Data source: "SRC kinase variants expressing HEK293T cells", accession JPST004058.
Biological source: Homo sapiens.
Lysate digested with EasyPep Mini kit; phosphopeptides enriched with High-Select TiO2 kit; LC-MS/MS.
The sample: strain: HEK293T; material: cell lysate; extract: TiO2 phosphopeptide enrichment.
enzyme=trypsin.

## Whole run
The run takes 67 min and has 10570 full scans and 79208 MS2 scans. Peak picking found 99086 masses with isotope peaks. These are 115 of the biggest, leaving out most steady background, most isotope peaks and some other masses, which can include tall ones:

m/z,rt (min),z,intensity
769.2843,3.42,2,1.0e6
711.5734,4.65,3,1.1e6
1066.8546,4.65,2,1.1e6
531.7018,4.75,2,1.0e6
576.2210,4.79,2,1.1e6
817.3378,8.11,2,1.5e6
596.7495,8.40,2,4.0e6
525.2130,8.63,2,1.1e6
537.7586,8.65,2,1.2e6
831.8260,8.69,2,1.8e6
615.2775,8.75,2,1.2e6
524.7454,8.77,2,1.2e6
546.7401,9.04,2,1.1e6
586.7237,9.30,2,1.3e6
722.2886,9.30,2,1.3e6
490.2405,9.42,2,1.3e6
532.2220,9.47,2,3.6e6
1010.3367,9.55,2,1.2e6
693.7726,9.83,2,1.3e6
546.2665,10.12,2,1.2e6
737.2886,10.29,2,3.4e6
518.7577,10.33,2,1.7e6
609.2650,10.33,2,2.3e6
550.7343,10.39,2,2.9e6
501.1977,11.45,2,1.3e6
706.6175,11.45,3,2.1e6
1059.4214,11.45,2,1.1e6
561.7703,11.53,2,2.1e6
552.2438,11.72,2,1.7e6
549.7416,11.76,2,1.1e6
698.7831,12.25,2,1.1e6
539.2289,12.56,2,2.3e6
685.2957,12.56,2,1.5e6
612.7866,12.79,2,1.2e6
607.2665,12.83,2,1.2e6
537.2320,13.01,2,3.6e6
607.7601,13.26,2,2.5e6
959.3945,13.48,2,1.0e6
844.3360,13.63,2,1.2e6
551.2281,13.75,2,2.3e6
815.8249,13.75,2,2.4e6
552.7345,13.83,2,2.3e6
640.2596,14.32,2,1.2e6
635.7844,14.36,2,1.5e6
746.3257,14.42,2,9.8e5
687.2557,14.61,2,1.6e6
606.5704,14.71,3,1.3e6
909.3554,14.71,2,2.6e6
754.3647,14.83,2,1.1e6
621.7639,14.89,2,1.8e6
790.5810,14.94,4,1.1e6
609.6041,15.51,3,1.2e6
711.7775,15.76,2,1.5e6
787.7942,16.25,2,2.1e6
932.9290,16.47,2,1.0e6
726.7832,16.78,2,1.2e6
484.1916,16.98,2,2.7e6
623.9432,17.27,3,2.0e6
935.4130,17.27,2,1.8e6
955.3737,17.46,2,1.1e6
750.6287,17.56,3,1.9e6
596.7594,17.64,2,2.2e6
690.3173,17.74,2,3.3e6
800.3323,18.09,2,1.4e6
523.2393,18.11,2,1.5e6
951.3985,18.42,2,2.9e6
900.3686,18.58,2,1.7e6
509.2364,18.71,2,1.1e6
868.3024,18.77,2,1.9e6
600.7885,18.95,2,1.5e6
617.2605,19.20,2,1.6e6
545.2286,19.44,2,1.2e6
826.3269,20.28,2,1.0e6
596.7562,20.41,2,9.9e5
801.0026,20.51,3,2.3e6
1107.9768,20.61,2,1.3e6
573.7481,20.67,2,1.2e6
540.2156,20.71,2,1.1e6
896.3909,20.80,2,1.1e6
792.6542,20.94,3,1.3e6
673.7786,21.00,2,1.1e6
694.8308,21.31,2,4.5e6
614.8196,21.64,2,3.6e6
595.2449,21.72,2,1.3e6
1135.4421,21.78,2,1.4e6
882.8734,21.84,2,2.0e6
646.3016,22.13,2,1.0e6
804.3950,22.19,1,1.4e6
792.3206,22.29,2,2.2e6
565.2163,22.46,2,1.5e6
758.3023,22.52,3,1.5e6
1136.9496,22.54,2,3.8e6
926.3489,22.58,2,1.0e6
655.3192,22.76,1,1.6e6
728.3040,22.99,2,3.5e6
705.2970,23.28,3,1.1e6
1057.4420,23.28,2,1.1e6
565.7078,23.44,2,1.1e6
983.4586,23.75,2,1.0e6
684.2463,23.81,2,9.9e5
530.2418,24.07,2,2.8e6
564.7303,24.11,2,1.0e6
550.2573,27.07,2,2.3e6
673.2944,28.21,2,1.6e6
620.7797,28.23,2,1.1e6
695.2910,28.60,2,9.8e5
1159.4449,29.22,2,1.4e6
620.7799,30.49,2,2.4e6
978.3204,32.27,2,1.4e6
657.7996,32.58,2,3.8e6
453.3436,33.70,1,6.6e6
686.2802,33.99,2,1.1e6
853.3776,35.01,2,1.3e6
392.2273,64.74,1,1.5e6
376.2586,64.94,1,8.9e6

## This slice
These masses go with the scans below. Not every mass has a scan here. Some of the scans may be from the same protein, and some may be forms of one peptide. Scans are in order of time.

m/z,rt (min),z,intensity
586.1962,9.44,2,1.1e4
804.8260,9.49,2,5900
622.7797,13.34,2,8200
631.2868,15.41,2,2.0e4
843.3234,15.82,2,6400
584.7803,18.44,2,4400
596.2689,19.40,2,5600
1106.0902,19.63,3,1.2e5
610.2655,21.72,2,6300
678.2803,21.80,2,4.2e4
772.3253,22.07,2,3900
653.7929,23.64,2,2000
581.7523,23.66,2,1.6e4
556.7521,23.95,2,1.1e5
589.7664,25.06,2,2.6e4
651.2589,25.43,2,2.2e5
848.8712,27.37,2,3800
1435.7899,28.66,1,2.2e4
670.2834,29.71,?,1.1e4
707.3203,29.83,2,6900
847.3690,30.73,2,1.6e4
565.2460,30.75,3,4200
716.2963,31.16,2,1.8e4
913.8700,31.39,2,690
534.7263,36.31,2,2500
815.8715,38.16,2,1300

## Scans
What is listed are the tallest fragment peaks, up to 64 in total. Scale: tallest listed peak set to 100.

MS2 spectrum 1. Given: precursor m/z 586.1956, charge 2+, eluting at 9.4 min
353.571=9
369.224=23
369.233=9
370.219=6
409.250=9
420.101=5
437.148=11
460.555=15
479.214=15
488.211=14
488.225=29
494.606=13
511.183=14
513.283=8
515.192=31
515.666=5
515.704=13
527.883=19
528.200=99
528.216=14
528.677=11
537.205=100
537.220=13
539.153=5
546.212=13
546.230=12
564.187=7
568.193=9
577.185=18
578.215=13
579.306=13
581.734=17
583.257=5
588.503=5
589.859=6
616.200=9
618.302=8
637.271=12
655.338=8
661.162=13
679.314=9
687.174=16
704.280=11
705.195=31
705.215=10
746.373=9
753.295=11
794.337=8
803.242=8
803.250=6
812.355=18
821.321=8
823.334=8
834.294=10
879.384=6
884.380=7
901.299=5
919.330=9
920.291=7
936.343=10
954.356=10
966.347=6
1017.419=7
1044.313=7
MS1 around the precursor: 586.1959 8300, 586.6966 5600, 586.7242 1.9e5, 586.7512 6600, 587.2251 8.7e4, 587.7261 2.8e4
Putative peptide: HDS(ph)DTS(ph)PPR
Estimated confidence: 90%
Alternatives: HDS(ph)DT(ph)SPPR (confidence 5%)
These differ only in where the modification sits.
Assignments for the leading candidate: {"precursor-H3PO4^2+": 537.205, "b6-H3PO4": 705.195, "y3": 369.224, "precursor-H2O^2+": 577.185, "y5": 637.271, "b4-H3PO4": 437.148, "y8-H3PO4": 936.343, "y7-H3PO4": 821.321, "y7-H2O": 901.299}

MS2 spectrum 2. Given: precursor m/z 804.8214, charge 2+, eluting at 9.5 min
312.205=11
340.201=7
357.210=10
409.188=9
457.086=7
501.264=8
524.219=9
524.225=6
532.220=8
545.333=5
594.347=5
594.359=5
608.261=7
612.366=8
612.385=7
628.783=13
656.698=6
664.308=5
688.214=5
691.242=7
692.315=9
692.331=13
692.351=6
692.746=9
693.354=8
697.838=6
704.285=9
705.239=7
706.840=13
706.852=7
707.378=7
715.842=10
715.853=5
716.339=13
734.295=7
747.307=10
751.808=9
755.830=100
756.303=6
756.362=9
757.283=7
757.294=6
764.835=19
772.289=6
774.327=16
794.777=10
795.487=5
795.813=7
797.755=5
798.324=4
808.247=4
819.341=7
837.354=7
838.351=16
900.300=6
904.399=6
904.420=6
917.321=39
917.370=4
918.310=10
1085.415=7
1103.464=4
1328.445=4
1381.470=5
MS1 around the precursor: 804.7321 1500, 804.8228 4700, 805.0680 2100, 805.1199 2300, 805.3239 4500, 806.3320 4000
Putative peptide: DRHDT(ph)PDPS(ph)PRR
Estimated confidence: 90%
Assignments: {"precursor-H3PO4^2+": 755.830, "b7": 917.321, "y5": 692.331, "y11^2+": 747.307, "b4": 524.219, "b3": 409.188, "b7-H3PO4": 819.341, "y8": 1085.415, "b5": 705.239, "precursor-H2O^2+": 795.813, "b7-NH3": 900.300, "y7": 904.399, "b5-NH3": 688.214, "y5-H3PO4": 594.347}

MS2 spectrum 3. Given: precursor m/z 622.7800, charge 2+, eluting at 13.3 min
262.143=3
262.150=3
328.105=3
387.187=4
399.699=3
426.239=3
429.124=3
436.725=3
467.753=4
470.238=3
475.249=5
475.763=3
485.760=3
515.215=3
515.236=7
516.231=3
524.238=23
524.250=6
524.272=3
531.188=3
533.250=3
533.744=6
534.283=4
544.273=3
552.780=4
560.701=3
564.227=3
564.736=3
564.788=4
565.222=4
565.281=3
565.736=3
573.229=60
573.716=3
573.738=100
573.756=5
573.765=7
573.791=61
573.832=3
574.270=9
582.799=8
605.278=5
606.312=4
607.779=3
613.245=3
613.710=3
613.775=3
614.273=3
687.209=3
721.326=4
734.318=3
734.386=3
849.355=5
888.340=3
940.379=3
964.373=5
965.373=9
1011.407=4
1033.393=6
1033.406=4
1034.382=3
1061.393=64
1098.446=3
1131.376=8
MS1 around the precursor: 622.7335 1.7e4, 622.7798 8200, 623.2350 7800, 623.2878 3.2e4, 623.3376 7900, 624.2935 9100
Putative peptide: SRLS(ph)SAEEASK
Estimated confidence: 65%
Alternatives: S(ph)RLSSAEEASK (confidence 25%); SRLSS(ph)AEEASK (confidence 5%)
These differ only in where the modification sits.
Assignments for the leading candidate: {"precursor-H3PO4^2+": 573.791, "y7": 721.326, "b9": 1011.407, "y8": 888.340, "b4-H3PO4": 426.239, "b10": 1098.446, "precursor-NH3^2+": 614.273, "b8": 940.379, "precursor-H2O^2+": 613.775}

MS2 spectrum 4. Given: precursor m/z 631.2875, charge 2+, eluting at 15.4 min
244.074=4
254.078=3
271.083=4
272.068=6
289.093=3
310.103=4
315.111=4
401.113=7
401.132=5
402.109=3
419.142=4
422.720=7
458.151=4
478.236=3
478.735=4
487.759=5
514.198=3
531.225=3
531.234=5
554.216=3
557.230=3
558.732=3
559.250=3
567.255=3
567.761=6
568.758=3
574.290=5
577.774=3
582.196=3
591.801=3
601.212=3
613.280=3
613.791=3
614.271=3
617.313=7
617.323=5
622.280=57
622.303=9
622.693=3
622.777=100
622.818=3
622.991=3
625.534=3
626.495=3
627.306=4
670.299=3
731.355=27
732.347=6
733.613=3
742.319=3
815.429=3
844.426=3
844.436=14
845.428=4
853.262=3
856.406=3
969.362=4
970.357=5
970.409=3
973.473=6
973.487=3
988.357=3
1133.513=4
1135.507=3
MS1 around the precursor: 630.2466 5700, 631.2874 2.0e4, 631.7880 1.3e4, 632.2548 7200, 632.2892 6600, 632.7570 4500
Putative peptide: QC(cam)EINY(ph)VKK
Estimated confidence: 99%
Assignments: {"precursor-NH3^2+": 622.777, "precursor-H2O^2+": 622.280, "y5": 731.355, "y6": 844.436, "y4": 617.313, "y6^2+": 422.720, "b3-NH3": 401.113, "y7": 973.473, "b2-NH3": 272.068, "b7-H2O iso1": 970.357, "b7-H2O": 969.362, "y7-NH3^2+": 478.735, "y8": 1133.513, "b2-H2O": 271.083, "y8^2+": 567.255, "y7-H2O^2+": 478.236, "b2": 289.093, "b4": 531.225, "b4-NH3": 514.198}

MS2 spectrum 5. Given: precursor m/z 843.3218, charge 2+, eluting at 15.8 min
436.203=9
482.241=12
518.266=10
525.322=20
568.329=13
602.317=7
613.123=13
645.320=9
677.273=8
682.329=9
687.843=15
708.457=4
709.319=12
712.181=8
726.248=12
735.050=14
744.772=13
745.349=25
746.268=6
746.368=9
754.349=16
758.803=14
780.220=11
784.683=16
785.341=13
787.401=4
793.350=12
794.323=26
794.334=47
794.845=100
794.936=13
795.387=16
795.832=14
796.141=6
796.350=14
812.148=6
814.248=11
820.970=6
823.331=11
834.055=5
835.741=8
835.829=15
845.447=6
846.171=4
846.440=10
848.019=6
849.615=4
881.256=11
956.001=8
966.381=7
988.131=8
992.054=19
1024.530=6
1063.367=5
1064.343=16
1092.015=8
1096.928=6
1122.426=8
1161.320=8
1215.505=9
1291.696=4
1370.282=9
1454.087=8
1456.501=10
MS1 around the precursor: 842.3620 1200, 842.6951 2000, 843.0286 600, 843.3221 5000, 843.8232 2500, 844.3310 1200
Putative peptide: unknown

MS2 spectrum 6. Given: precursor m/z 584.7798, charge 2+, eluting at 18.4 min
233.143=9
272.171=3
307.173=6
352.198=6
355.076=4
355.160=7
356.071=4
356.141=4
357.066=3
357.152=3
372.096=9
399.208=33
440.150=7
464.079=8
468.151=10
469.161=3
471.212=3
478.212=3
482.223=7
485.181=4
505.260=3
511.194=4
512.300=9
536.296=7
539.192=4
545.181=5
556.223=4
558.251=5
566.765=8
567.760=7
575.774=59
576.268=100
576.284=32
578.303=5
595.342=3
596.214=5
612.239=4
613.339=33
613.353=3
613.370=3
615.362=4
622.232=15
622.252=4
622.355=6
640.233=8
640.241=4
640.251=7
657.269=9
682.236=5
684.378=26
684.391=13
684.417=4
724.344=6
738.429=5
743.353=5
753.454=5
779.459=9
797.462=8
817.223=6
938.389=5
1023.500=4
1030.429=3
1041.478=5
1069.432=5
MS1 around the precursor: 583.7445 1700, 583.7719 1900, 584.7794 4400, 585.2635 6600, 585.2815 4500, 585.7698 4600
Putative peptide: QY(ph)IATIHSR
Estimated confidence: 99%
Assignments: {"precursor-NH3^2+": 576.268, "precursor-H2O^2+": 575.774, "y3": 399.208, "y5": 613.339, "y6": 684.378, "b3-NH3": 468.151, "y4": 512.300, "b5": 657.269, "b2": 372.096, "y7-H2O": 779.459, "y7": 797.462, "int. TIH": 352.198, "y5^2+": 307.173, "b3": 485.181, "b5-NH3": 640.241, "b4-NH3": 539.192, "b4": 556.223, "y5-H2O": 595.342}

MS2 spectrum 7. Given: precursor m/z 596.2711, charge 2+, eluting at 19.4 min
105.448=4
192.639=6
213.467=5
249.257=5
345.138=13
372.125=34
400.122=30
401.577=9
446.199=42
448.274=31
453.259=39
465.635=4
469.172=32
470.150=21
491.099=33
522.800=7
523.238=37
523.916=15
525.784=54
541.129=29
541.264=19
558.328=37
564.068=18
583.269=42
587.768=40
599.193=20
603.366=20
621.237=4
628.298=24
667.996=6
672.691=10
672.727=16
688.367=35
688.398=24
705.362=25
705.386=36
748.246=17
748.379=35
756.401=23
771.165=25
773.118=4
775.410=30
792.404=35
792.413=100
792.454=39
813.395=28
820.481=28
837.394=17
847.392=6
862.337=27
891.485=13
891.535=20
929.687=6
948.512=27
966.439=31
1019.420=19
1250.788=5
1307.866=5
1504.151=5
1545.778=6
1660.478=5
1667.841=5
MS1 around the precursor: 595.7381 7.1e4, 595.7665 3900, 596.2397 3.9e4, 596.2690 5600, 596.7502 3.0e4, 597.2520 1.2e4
Putative peptide: Y(ph)GVSEQTSLK
Estimated confidence: 99%
Assignments: {"y7": 792.413, "precursor-NH3^2+": 587.768, "y5-H2O": 558.328, "y6": 705.386, "y6-NH3": 688.367, "a3": 372.125, "y4": 448.274, "b3": 400.122, "y9": 948.512, "y8": 891.485}

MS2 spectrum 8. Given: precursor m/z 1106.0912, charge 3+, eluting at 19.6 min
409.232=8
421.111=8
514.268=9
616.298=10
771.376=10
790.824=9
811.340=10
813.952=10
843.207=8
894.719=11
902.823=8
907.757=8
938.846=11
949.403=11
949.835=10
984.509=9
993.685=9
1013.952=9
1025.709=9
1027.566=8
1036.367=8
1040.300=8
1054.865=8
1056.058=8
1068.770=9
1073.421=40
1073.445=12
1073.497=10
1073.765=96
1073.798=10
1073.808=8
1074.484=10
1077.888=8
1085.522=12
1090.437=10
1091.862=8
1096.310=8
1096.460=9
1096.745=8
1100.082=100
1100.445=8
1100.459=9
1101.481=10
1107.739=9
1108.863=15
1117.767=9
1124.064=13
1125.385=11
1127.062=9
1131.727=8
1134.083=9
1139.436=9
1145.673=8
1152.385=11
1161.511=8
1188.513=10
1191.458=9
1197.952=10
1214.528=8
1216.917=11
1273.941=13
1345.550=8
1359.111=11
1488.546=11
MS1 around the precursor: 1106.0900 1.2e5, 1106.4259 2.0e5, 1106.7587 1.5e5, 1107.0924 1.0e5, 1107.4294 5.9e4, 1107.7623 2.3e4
Putative peptide: none found

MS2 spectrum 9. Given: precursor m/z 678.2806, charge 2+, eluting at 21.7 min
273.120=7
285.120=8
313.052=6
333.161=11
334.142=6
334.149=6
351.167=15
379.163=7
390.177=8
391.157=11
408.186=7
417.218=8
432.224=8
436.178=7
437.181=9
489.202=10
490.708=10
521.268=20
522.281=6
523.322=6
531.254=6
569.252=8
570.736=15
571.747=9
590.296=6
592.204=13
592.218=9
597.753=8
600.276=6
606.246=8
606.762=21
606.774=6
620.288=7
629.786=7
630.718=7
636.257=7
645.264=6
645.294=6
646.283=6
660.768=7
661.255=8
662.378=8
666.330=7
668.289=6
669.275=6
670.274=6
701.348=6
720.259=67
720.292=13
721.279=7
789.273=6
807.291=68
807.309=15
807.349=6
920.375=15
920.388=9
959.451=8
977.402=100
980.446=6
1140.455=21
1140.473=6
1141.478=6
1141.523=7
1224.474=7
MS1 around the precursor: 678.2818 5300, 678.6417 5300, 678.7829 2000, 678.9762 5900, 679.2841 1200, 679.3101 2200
Putative peptide: GSAYGLSGADSY(ph)K
Estimated confidence: 99%
Assignments: {"y9": 977.402, "y7": 807.291, "y6": 720.259, "y10": 1140.455, "y10^2+": 570.736, "a4": 351.167, "y8": 920.375, "y4": 592.204, "y9^2+": 489.202, "y11^2+": 606.246, "b4": 379.163, "a5": 408.186, "b5": 436.178, "y7-H2O": 789.273, "precursor-H2O^2+": 669.275, "b6-H2O": 531.254}

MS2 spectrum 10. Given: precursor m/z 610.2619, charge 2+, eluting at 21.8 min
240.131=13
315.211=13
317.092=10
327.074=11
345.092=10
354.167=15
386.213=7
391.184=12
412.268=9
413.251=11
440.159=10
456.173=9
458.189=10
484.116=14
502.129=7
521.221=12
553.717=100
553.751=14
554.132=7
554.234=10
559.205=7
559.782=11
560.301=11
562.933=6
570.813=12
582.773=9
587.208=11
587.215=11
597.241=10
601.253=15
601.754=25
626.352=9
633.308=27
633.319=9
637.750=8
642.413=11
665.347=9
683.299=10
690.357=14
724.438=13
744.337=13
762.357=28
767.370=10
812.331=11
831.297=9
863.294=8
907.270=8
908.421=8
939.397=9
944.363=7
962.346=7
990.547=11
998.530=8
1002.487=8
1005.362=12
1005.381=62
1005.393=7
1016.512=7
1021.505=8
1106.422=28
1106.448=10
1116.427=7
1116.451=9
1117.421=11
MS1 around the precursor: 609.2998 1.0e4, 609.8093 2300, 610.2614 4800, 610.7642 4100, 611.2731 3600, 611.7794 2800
Putative peptide: LTY(ph)EIEDEK
Estimated confidence: 99%
Assignments: {"y8^2+": 553.717, "y7": 1005.381, "y6": 762.357, "y8": 1106.422, "y5": 633.308, "precursor-NH3^2+": 601.754, "precursor-H2O^2+": 601.253, "y6-H2O": 744.337, "y3": 391.184, "b4": 587.215, "int. TY(ph)EI": 587.208, "b3-H2O": 440.159, "b7": 944.363}

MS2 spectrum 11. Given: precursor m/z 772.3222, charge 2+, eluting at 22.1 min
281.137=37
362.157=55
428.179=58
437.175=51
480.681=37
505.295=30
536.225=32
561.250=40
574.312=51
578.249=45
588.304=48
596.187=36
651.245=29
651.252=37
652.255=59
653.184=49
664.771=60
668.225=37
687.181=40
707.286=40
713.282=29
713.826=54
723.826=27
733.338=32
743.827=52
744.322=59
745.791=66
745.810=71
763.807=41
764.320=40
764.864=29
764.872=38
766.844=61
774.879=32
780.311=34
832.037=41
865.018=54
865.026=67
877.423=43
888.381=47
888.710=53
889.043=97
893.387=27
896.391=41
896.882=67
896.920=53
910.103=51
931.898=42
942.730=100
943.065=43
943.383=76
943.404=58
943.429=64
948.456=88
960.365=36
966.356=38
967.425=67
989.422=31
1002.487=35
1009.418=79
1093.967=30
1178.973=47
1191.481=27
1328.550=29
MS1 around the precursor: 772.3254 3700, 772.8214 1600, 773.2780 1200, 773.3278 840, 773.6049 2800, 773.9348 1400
Putative peptide: SQHY(ph)ALLDNSC(cam)R
Estimated confidence: 90%
Assignments: {"y8": 948.456, "y10^2+": 664.771, "y7": 877.423, "precursor-NH3^2+": 763.807, "y5": 651.252, "b4": 596.187, "b6": 780.311, "y4": 536.225, "y10": 1328.550, "y9": 1191.481, "b7": 893.387}

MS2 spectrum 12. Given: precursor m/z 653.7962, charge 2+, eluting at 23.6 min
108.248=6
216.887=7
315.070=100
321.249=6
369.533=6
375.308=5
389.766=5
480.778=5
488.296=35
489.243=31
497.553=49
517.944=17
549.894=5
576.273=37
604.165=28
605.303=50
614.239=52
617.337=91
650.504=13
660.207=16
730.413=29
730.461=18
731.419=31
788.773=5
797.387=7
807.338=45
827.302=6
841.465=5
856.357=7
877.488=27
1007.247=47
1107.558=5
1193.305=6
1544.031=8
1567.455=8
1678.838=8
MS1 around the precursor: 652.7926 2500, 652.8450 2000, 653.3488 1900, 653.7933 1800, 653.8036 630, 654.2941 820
Putative peptide: Y(ph)ADFIEANRK
Estimated confidence: 99%
Assignments: {"b2": 315.070, "y5": 617.337, "y4": 488.296, "y6": 730.413, "y7": 877.488}

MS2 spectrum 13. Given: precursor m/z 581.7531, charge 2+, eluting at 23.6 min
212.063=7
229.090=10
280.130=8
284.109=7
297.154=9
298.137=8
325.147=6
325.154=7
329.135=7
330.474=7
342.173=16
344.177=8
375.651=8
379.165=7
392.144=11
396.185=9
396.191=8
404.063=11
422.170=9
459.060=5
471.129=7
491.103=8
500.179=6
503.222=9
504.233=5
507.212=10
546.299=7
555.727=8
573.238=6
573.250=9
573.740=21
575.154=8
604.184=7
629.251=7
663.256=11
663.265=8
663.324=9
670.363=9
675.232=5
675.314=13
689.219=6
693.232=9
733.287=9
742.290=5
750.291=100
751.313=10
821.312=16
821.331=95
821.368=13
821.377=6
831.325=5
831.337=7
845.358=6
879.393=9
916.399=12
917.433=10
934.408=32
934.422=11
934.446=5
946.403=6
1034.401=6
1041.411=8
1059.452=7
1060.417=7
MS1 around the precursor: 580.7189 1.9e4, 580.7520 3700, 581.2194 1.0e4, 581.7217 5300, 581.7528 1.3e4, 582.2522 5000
Putative peptide: NNLASC(cam)Y(ph)LK
Estimated confidence: 99%
Assignments: {"y5": 750.291, "y6": 821.331, "y7": 934.408, "b3": 342.173, "y7-H2O": 916.399, "y4": 663.256, "b2": 229.090, "b4-NH3": 396.185, "y3": 503.222, "y5^2+": 375.651, "b3-NH3": 325.154, "int. SC(cam)Y(ph)L": 604.184, "b2-NH3": 212.063, "precursor-NH3^2+": 573.238}

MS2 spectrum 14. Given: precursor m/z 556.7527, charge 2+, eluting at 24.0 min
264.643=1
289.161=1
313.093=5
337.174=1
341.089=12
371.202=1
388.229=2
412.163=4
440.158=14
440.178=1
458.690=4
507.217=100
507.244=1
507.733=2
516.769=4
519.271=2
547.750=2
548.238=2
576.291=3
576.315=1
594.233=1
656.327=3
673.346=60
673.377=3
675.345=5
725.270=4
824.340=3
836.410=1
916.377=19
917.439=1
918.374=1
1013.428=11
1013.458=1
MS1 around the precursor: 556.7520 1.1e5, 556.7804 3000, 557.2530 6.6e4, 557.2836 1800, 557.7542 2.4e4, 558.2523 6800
Putative peptide: VPY(ph)PGMVNR
Estimated confidence: 99%
Assignments: {"y8^2+": 507.217, "y6": 673.346, "y7": 916.377, "b3": 440.158, "int. PY(ph)": 341.089, "y8": 1013.428, "int. PY(ph)-CO": 313.093, "a3": 412.163, "b6": 725.270, "y7^2+": 458.690, "b7": 824.340, "y5": 576.291, "y3": 388.229, "precursor-NH3^2+": 548.238, "y4": 519.271, "precursor-H2O^2+": 547.750, "y6^2+": 337.174, "b5": 594.233, "y3-NH3": 371.202, "y2": 289.161}

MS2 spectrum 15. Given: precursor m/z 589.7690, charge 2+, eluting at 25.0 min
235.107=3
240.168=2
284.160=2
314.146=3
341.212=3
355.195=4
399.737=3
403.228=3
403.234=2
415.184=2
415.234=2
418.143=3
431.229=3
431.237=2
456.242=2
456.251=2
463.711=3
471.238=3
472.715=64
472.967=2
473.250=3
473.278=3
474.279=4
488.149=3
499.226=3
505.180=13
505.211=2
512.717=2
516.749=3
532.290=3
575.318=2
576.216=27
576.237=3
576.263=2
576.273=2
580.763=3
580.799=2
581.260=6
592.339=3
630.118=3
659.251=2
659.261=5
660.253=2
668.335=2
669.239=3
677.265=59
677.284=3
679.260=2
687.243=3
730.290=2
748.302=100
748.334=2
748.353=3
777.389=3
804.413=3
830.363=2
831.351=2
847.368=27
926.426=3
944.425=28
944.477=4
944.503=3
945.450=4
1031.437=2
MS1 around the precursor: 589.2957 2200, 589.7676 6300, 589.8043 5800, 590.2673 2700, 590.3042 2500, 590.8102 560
Putative peptide: FSPVATASY(ph)R
Estimated confidence: 99%
Assignments: {"y6": 748.302, "y8^2+": 472.715, "y5": 677.265, "y8": 944.425, "y4": 576.216, "y7": 847.368, "y3": 505.180, "int. SPVA": 355.195, "precursor-H2O^2+": 580.763, "b3-H2O": 314.146, "y3-NH3": 488.149, "b4": 431.229, "y8-H2O^2+": 463.711, "y2": 418.143, "b2": 235.107, "int. SPV": 284.160, "a4": 403.234, "y7-H2O^2+": 415.184, "y6-H2O": 730.290, "y5-H2O": 659.251}

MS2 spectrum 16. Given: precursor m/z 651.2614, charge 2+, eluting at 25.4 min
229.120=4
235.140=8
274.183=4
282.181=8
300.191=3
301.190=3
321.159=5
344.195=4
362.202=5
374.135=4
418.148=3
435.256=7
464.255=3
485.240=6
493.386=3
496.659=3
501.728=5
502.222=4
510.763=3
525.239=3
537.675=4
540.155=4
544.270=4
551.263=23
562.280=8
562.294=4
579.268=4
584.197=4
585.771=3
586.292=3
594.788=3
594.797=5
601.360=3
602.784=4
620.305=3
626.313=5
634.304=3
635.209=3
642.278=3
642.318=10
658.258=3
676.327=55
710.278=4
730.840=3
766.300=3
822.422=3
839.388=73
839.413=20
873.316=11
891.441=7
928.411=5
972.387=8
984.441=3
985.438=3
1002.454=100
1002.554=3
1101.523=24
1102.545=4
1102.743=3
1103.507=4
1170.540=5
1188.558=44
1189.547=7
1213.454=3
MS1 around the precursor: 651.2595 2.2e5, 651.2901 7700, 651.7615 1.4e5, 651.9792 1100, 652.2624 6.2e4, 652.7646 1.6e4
Putative peptide: AEEVEYYY(ph)R
Estimated confidence: 65%
Alternatives: AEEVEY(ph)YYR (confidence 15%); AEEVEYY(ph)YR (confidence 10%)
These differ only in where the modification sits.
Assignments for the leading candidate: {"y5": 873.316, "y6": 972.387, "y2": 418.148, "y8-NH3": 1213.454}
Apparently also in the isolation window: ISVYYNEATGGK/2 at m/z 651.32, with b3 300.191, y4 362.202, y6 562.280, y7 676.327, y8 839.388, y9 1002.454, y10 1101.523, y11 1188.558

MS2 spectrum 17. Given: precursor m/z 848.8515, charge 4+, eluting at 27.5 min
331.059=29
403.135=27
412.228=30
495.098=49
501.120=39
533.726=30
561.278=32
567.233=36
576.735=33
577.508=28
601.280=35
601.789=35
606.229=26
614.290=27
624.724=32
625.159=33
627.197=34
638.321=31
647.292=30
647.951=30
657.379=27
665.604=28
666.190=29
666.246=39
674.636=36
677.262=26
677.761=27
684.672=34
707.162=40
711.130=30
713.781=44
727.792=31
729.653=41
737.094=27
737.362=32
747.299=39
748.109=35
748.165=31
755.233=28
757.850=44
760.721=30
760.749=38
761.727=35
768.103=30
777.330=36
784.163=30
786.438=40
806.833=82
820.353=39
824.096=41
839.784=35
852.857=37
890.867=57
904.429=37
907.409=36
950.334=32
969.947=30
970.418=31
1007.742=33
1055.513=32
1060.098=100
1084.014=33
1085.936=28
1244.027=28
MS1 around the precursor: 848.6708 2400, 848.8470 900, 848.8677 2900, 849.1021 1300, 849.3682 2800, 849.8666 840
Putative peptide: not identified

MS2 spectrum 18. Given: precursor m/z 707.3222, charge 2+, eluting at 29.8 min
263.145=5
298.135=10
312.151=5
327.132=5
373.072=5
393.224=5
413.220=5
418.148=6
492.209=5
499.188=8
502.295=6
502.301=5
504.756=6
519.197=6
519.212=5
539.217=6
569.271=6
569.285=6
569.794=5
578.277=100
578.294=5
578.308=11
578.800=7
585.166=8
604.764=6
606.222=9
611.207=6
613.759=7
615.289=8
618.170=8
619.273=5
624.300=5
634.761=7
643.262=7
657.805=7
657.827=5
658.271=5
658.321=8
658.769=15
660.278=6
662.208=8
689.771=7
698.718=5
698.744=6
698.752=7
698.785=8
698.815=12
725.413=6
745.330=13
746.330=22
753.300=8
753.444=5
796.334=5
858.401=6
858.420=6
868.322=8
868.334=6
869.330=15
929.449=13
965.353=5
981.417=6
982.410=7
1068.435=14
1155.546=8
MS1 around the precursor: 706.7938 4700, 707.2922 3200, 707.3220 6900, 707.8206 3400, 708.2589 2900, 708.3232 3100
Putative peptide: EEPEALY(ph)AAVNK
Estimated confidence: 90%
Assignments: {"y10^2+": 578.277, "y6": 745.330, "y8": 929.449, "precursor-NH3^2+": 698.815, "y10": 1155.546, "y10-H2O^2+": 569.271, "y7": 858.420, "y5": 502.301}

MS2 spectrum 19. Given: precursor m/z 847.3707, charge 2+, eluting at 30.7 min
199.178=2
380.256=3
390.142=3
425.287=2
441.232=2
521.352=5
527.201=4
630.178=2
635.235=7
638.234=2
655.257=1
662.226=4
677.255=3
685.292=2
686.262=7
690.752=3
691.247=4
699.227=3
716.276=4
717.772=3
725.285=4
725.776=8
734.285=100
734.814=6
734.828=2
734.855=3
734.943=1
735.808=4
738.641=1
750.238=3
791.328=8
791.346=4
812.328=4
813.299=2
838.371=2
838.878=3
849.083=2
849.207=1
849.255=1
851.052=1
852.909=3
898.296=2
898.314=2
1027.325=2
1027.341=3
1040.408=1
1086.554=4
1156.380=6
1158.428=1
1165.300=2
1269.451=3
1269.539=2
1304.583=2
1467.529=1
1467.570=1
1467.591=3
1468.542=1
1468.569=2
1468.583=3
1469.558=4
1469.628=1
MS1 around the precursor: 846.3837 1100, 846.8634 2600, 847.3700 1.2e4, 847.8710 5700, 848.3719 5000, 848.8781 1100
Putative peptide: IIPTLEEY(ph)QHY(ph)K
Estimated confidence: 99%
Assignments: {"y10^2+": 734.285, "y10-NH3^2+": 725.776, "y8^2+": 635.235, "y7": 1156.380, "y3": 527.201, "y10-H2O^2+": 725.285, "y9-NH3^2+": 677.255, "y2": 390.142, "y8": 1269.451, "precursor-H2O^2+ iso1": 838.878, "precursor-H2O^2+": 838.371, "int. PTLE": 441.232, "y4-NH3": 638.234, "b10": 1304.583, "y6": 1027.325, "y10 iso1": 1468.569, "y5": 898.296, "a2": 199.178, "int. EEY(ph)Q": 630.178, "y10": 1467.570, "y4": 655.257}

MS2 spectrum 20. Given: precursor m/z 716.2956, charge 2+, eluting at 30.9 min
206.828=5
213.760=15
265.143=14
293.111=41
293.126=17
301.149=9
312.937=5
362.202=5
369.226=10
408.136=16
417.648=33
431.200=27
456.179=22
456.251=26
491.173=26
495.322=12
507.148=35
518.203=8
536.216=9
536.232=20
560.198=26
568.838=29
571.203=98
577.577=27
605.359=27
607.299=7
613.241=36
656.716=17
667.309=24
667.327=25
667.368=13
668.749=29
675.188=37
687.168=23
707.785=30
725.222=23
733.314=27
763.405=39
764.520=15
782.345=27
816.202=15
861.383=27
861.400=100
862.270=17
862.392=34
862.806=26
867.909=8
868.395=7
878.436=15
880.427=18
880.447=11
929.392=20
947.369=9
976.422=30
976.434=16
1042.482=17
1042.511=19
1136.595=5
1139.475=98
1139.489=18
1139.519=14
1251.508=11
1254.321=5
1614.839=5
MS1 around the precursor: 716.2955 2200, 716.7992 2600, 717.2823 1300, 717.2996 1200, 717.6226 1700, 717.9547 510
Putative peptide: YEYDPDIS(ph)PPR
Estimated confidence: 99%
Assignments: {"b4": 571.203, "y9": 1139.475, "b2": 293.111, "y7-H3PO4": 763.405, "y8": 976.422, "precursor-NH3^2+": 707.785, "y7^2+": 431.200, "y7": 861.383, "int. YDPD": 491.173, "precursor-H3PO4^2+": 667.309, "b3": 456.179, "y8-H3PO4": 878.436, "y10-NH3": 1251.508, "y3": 369.226, "y4": 536.216, "y4-H2O": 518.203}

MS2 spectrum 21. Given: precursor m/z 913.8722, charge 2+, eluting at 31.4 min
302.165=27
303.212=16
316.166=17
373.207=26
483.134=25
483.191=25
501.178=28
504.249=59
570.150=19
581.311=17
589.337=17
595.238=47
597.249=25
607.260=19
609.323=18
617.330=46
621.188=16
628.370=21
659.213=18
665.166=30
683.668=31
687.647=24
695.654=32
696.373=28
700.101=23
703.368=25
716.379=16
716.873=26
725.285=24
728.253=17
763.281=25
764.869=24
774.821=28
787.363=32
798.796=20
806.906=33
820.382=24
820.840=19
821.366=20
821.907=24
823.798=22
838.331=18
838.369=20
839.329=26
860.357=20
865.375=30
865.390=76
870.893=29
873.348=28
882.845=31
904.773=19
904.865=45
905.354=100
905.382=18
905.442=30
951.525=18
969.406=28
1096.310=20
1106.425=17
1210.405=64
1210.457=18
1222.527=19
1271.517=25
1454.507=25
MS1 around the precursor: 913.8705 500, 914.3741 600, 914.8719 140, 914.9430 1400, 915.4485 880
Putative peptide: STLAMIY(ph)EDQGDM(ox)EK
Estimated confidence: 99%
Assignments: {"precursor-NH3^2+": 905.354, "y9": 1210.405, "b5": 504.249, "y5": 595.238, "b6": 617.330, "precursor-H2O^2+": 904.865, "b3": 302.165, "b4": 373.207, "b11-H2O": 1271.517, "y11": 1454.507, "y12^2+": 763.281, "b7": 860.357, "y7": 838.331, "a6": 589.337, "int. LAM": 316.166}

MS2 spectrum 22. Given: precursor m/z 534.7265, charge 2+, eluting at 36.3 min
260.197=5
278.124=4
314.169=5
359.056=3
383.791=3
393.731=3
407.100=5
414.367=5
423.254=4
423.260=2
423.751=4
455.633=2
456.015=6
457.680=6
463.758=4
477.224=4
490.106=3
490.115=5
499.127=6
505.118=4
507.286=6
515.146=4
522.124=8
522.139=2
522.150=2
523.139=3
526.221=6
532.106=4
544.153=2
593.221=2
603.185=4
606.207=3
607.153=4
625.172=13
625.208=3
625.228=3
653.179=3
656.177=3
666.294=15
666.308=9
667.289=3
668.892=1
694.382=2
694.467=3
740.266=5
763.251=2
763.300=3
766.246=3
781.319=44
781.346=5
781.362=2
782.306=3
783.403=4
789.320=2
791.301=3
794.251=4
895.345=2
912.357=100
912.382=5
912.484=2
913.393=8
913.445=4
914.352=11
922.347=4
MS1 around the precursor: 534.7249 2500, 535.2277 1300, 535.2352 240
Putative peptide: GVMDY(ph)YLK
Estimated confidence: 90%
Alternatives: GVMDYY(ph)LK (confidence 5%)
These differ only in where the modification sits.
Assignments for the leading candidate: {"y6": 912.357, "y5": 781.319, "y4": 666.294, "int. DY(ph)Y": 522.124, "precursor-NH3^2+": 526.221, "y2": 260.197, "int. Y(ph)Y": 407.100, "b7": 922.347, "y5-H2O": 763.300, "int. MDY(ph)": 490.106, "y3": 423.260}

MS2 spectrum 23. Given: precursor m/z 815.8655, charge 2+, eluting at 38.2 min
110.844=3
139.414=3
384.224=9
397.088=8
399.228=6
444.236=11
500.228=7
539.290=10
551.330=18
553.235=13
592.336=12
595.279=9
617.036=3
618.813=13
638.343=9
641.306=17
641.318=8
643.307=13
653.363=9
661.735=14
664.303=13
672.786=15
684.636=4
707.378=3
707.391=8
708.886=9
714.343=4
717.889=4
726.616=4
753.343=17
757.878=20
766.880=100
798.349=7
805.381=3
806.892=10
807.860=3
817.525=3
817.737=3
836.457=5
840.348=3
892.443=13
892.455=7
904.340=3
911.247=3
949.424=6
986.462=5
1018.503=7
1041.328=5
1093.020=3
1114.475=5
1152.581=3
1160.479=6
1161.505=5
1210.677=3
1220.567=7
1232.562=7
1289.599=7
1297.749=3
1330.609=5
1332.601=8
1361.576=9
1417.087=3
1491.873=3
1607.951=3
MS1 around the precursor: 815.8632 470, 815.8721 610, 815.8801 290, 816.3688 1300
Putative peptide: HYGITS(ph)PISLAS(ph)PK
Estimated confidence: 75%
Alternatives: HYGIT(ph)SPISLAS(ph)PK (confidence 15%)
These differ only in where the modification sits.
Assignments for the leading candidate: {"precursor-H3PO4^2+": 766.880, "b6-H3PO4": 641.306, "y6-H2O": 664.303, "y5": 595.279, "y4-H3PO4": 384.224, "b12-H3PO4": 1289.599, "y8": 892.455, "b11": 1220.567, "b8": 949.424, "y10": 1160.479, "y12": 1330.609}

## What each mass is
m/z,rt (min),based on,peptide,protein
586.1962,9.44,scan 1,HDS(ph)DTS(ph)PPR (site uncertain),BUD13
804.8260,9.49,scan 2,DRHDT(ph)PDPS(ph)PRR,BUD13
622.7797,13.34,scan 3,SRLS(ph)SAEEASK (site uncertain),FRA10AC1
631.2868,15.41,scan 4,QC(cam)EINY(ph)VKK,FRG1
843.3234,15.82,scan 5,no label,-
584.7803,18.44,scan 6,QY(ph)IATIHSR,NUP205
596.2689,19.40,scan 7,Y(ph)GVSEQTSLK,ARHGAP21
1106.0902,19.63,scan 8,no label,-
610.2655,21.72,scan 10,LTY(ph)EIEDEK,DSP
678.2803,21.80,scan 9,GSAYGLSGADSY(ph)K,RBM5
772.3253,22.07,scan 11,SQHY(ph)ALLDNSC(cam)R,VPS52
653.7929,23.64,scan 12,Y(ph)ADFIEANRK,ARHGAP21
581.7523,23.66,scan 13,NNLASC(cam)Y(ph)LK,KLC2 (or a close relative)
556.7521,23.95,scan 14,VPY(ph)PGMVNR,YES1 (or a close relative)
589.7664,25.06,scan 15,FSPVATASY(ph)R,POLR1C
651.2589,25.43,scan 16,AEEVEYYY(ph)R (site uncertain),KLC2
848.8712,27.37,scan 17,no label,-
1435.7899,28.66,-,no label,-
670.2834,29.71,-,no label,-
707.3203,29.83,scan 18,EEPEALY(ph)AAVNK,ITSN2
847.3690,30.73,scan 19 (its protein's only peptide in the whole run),IIPTLEEY(ph)QHY(ph)K,HNRNPK (rests on one peptide)
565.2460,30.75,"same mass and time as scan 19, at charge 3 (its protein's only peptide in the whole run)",IIPTLEEY(ph)QHY(ph)K,HNRNPK (rests on one peptide)
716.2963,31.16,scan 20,YEYDPDIS(ph)PPR,BUD13
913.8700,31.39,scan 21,STLAMIY(ph)EDQGDM(ox)EK,GTF3C3
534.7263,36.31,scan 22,GVMDY(ph)YLK (site uncertain),ZBTB7A
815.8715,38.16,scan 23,HYGITS(ph)PISLAS(ph)PK (site uncertain),PAPOLG

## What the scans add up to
- Scans 1, 2 and 20: 3 peptides of BUD13 homolog (BUD13, Q9BRD0). These scans cover residues 143-154, 170-178 and 318-328 of its 619 residues.
- Scans 7 and 12: 2 peptides of Rho GTPase-activating protein 21 (ARHGAP21, Q5T5U3). These scans cover residues 303-312 and 1240-1249 of its 1958 residues.
- Scans 13 and 16: 2 peptides of Kinesin light chain 2 (KLC2, Q9H0B6). These scans cover residues 340-348 and 370-378 of its 622 residues. 1 of the peptides could also come from a close relative.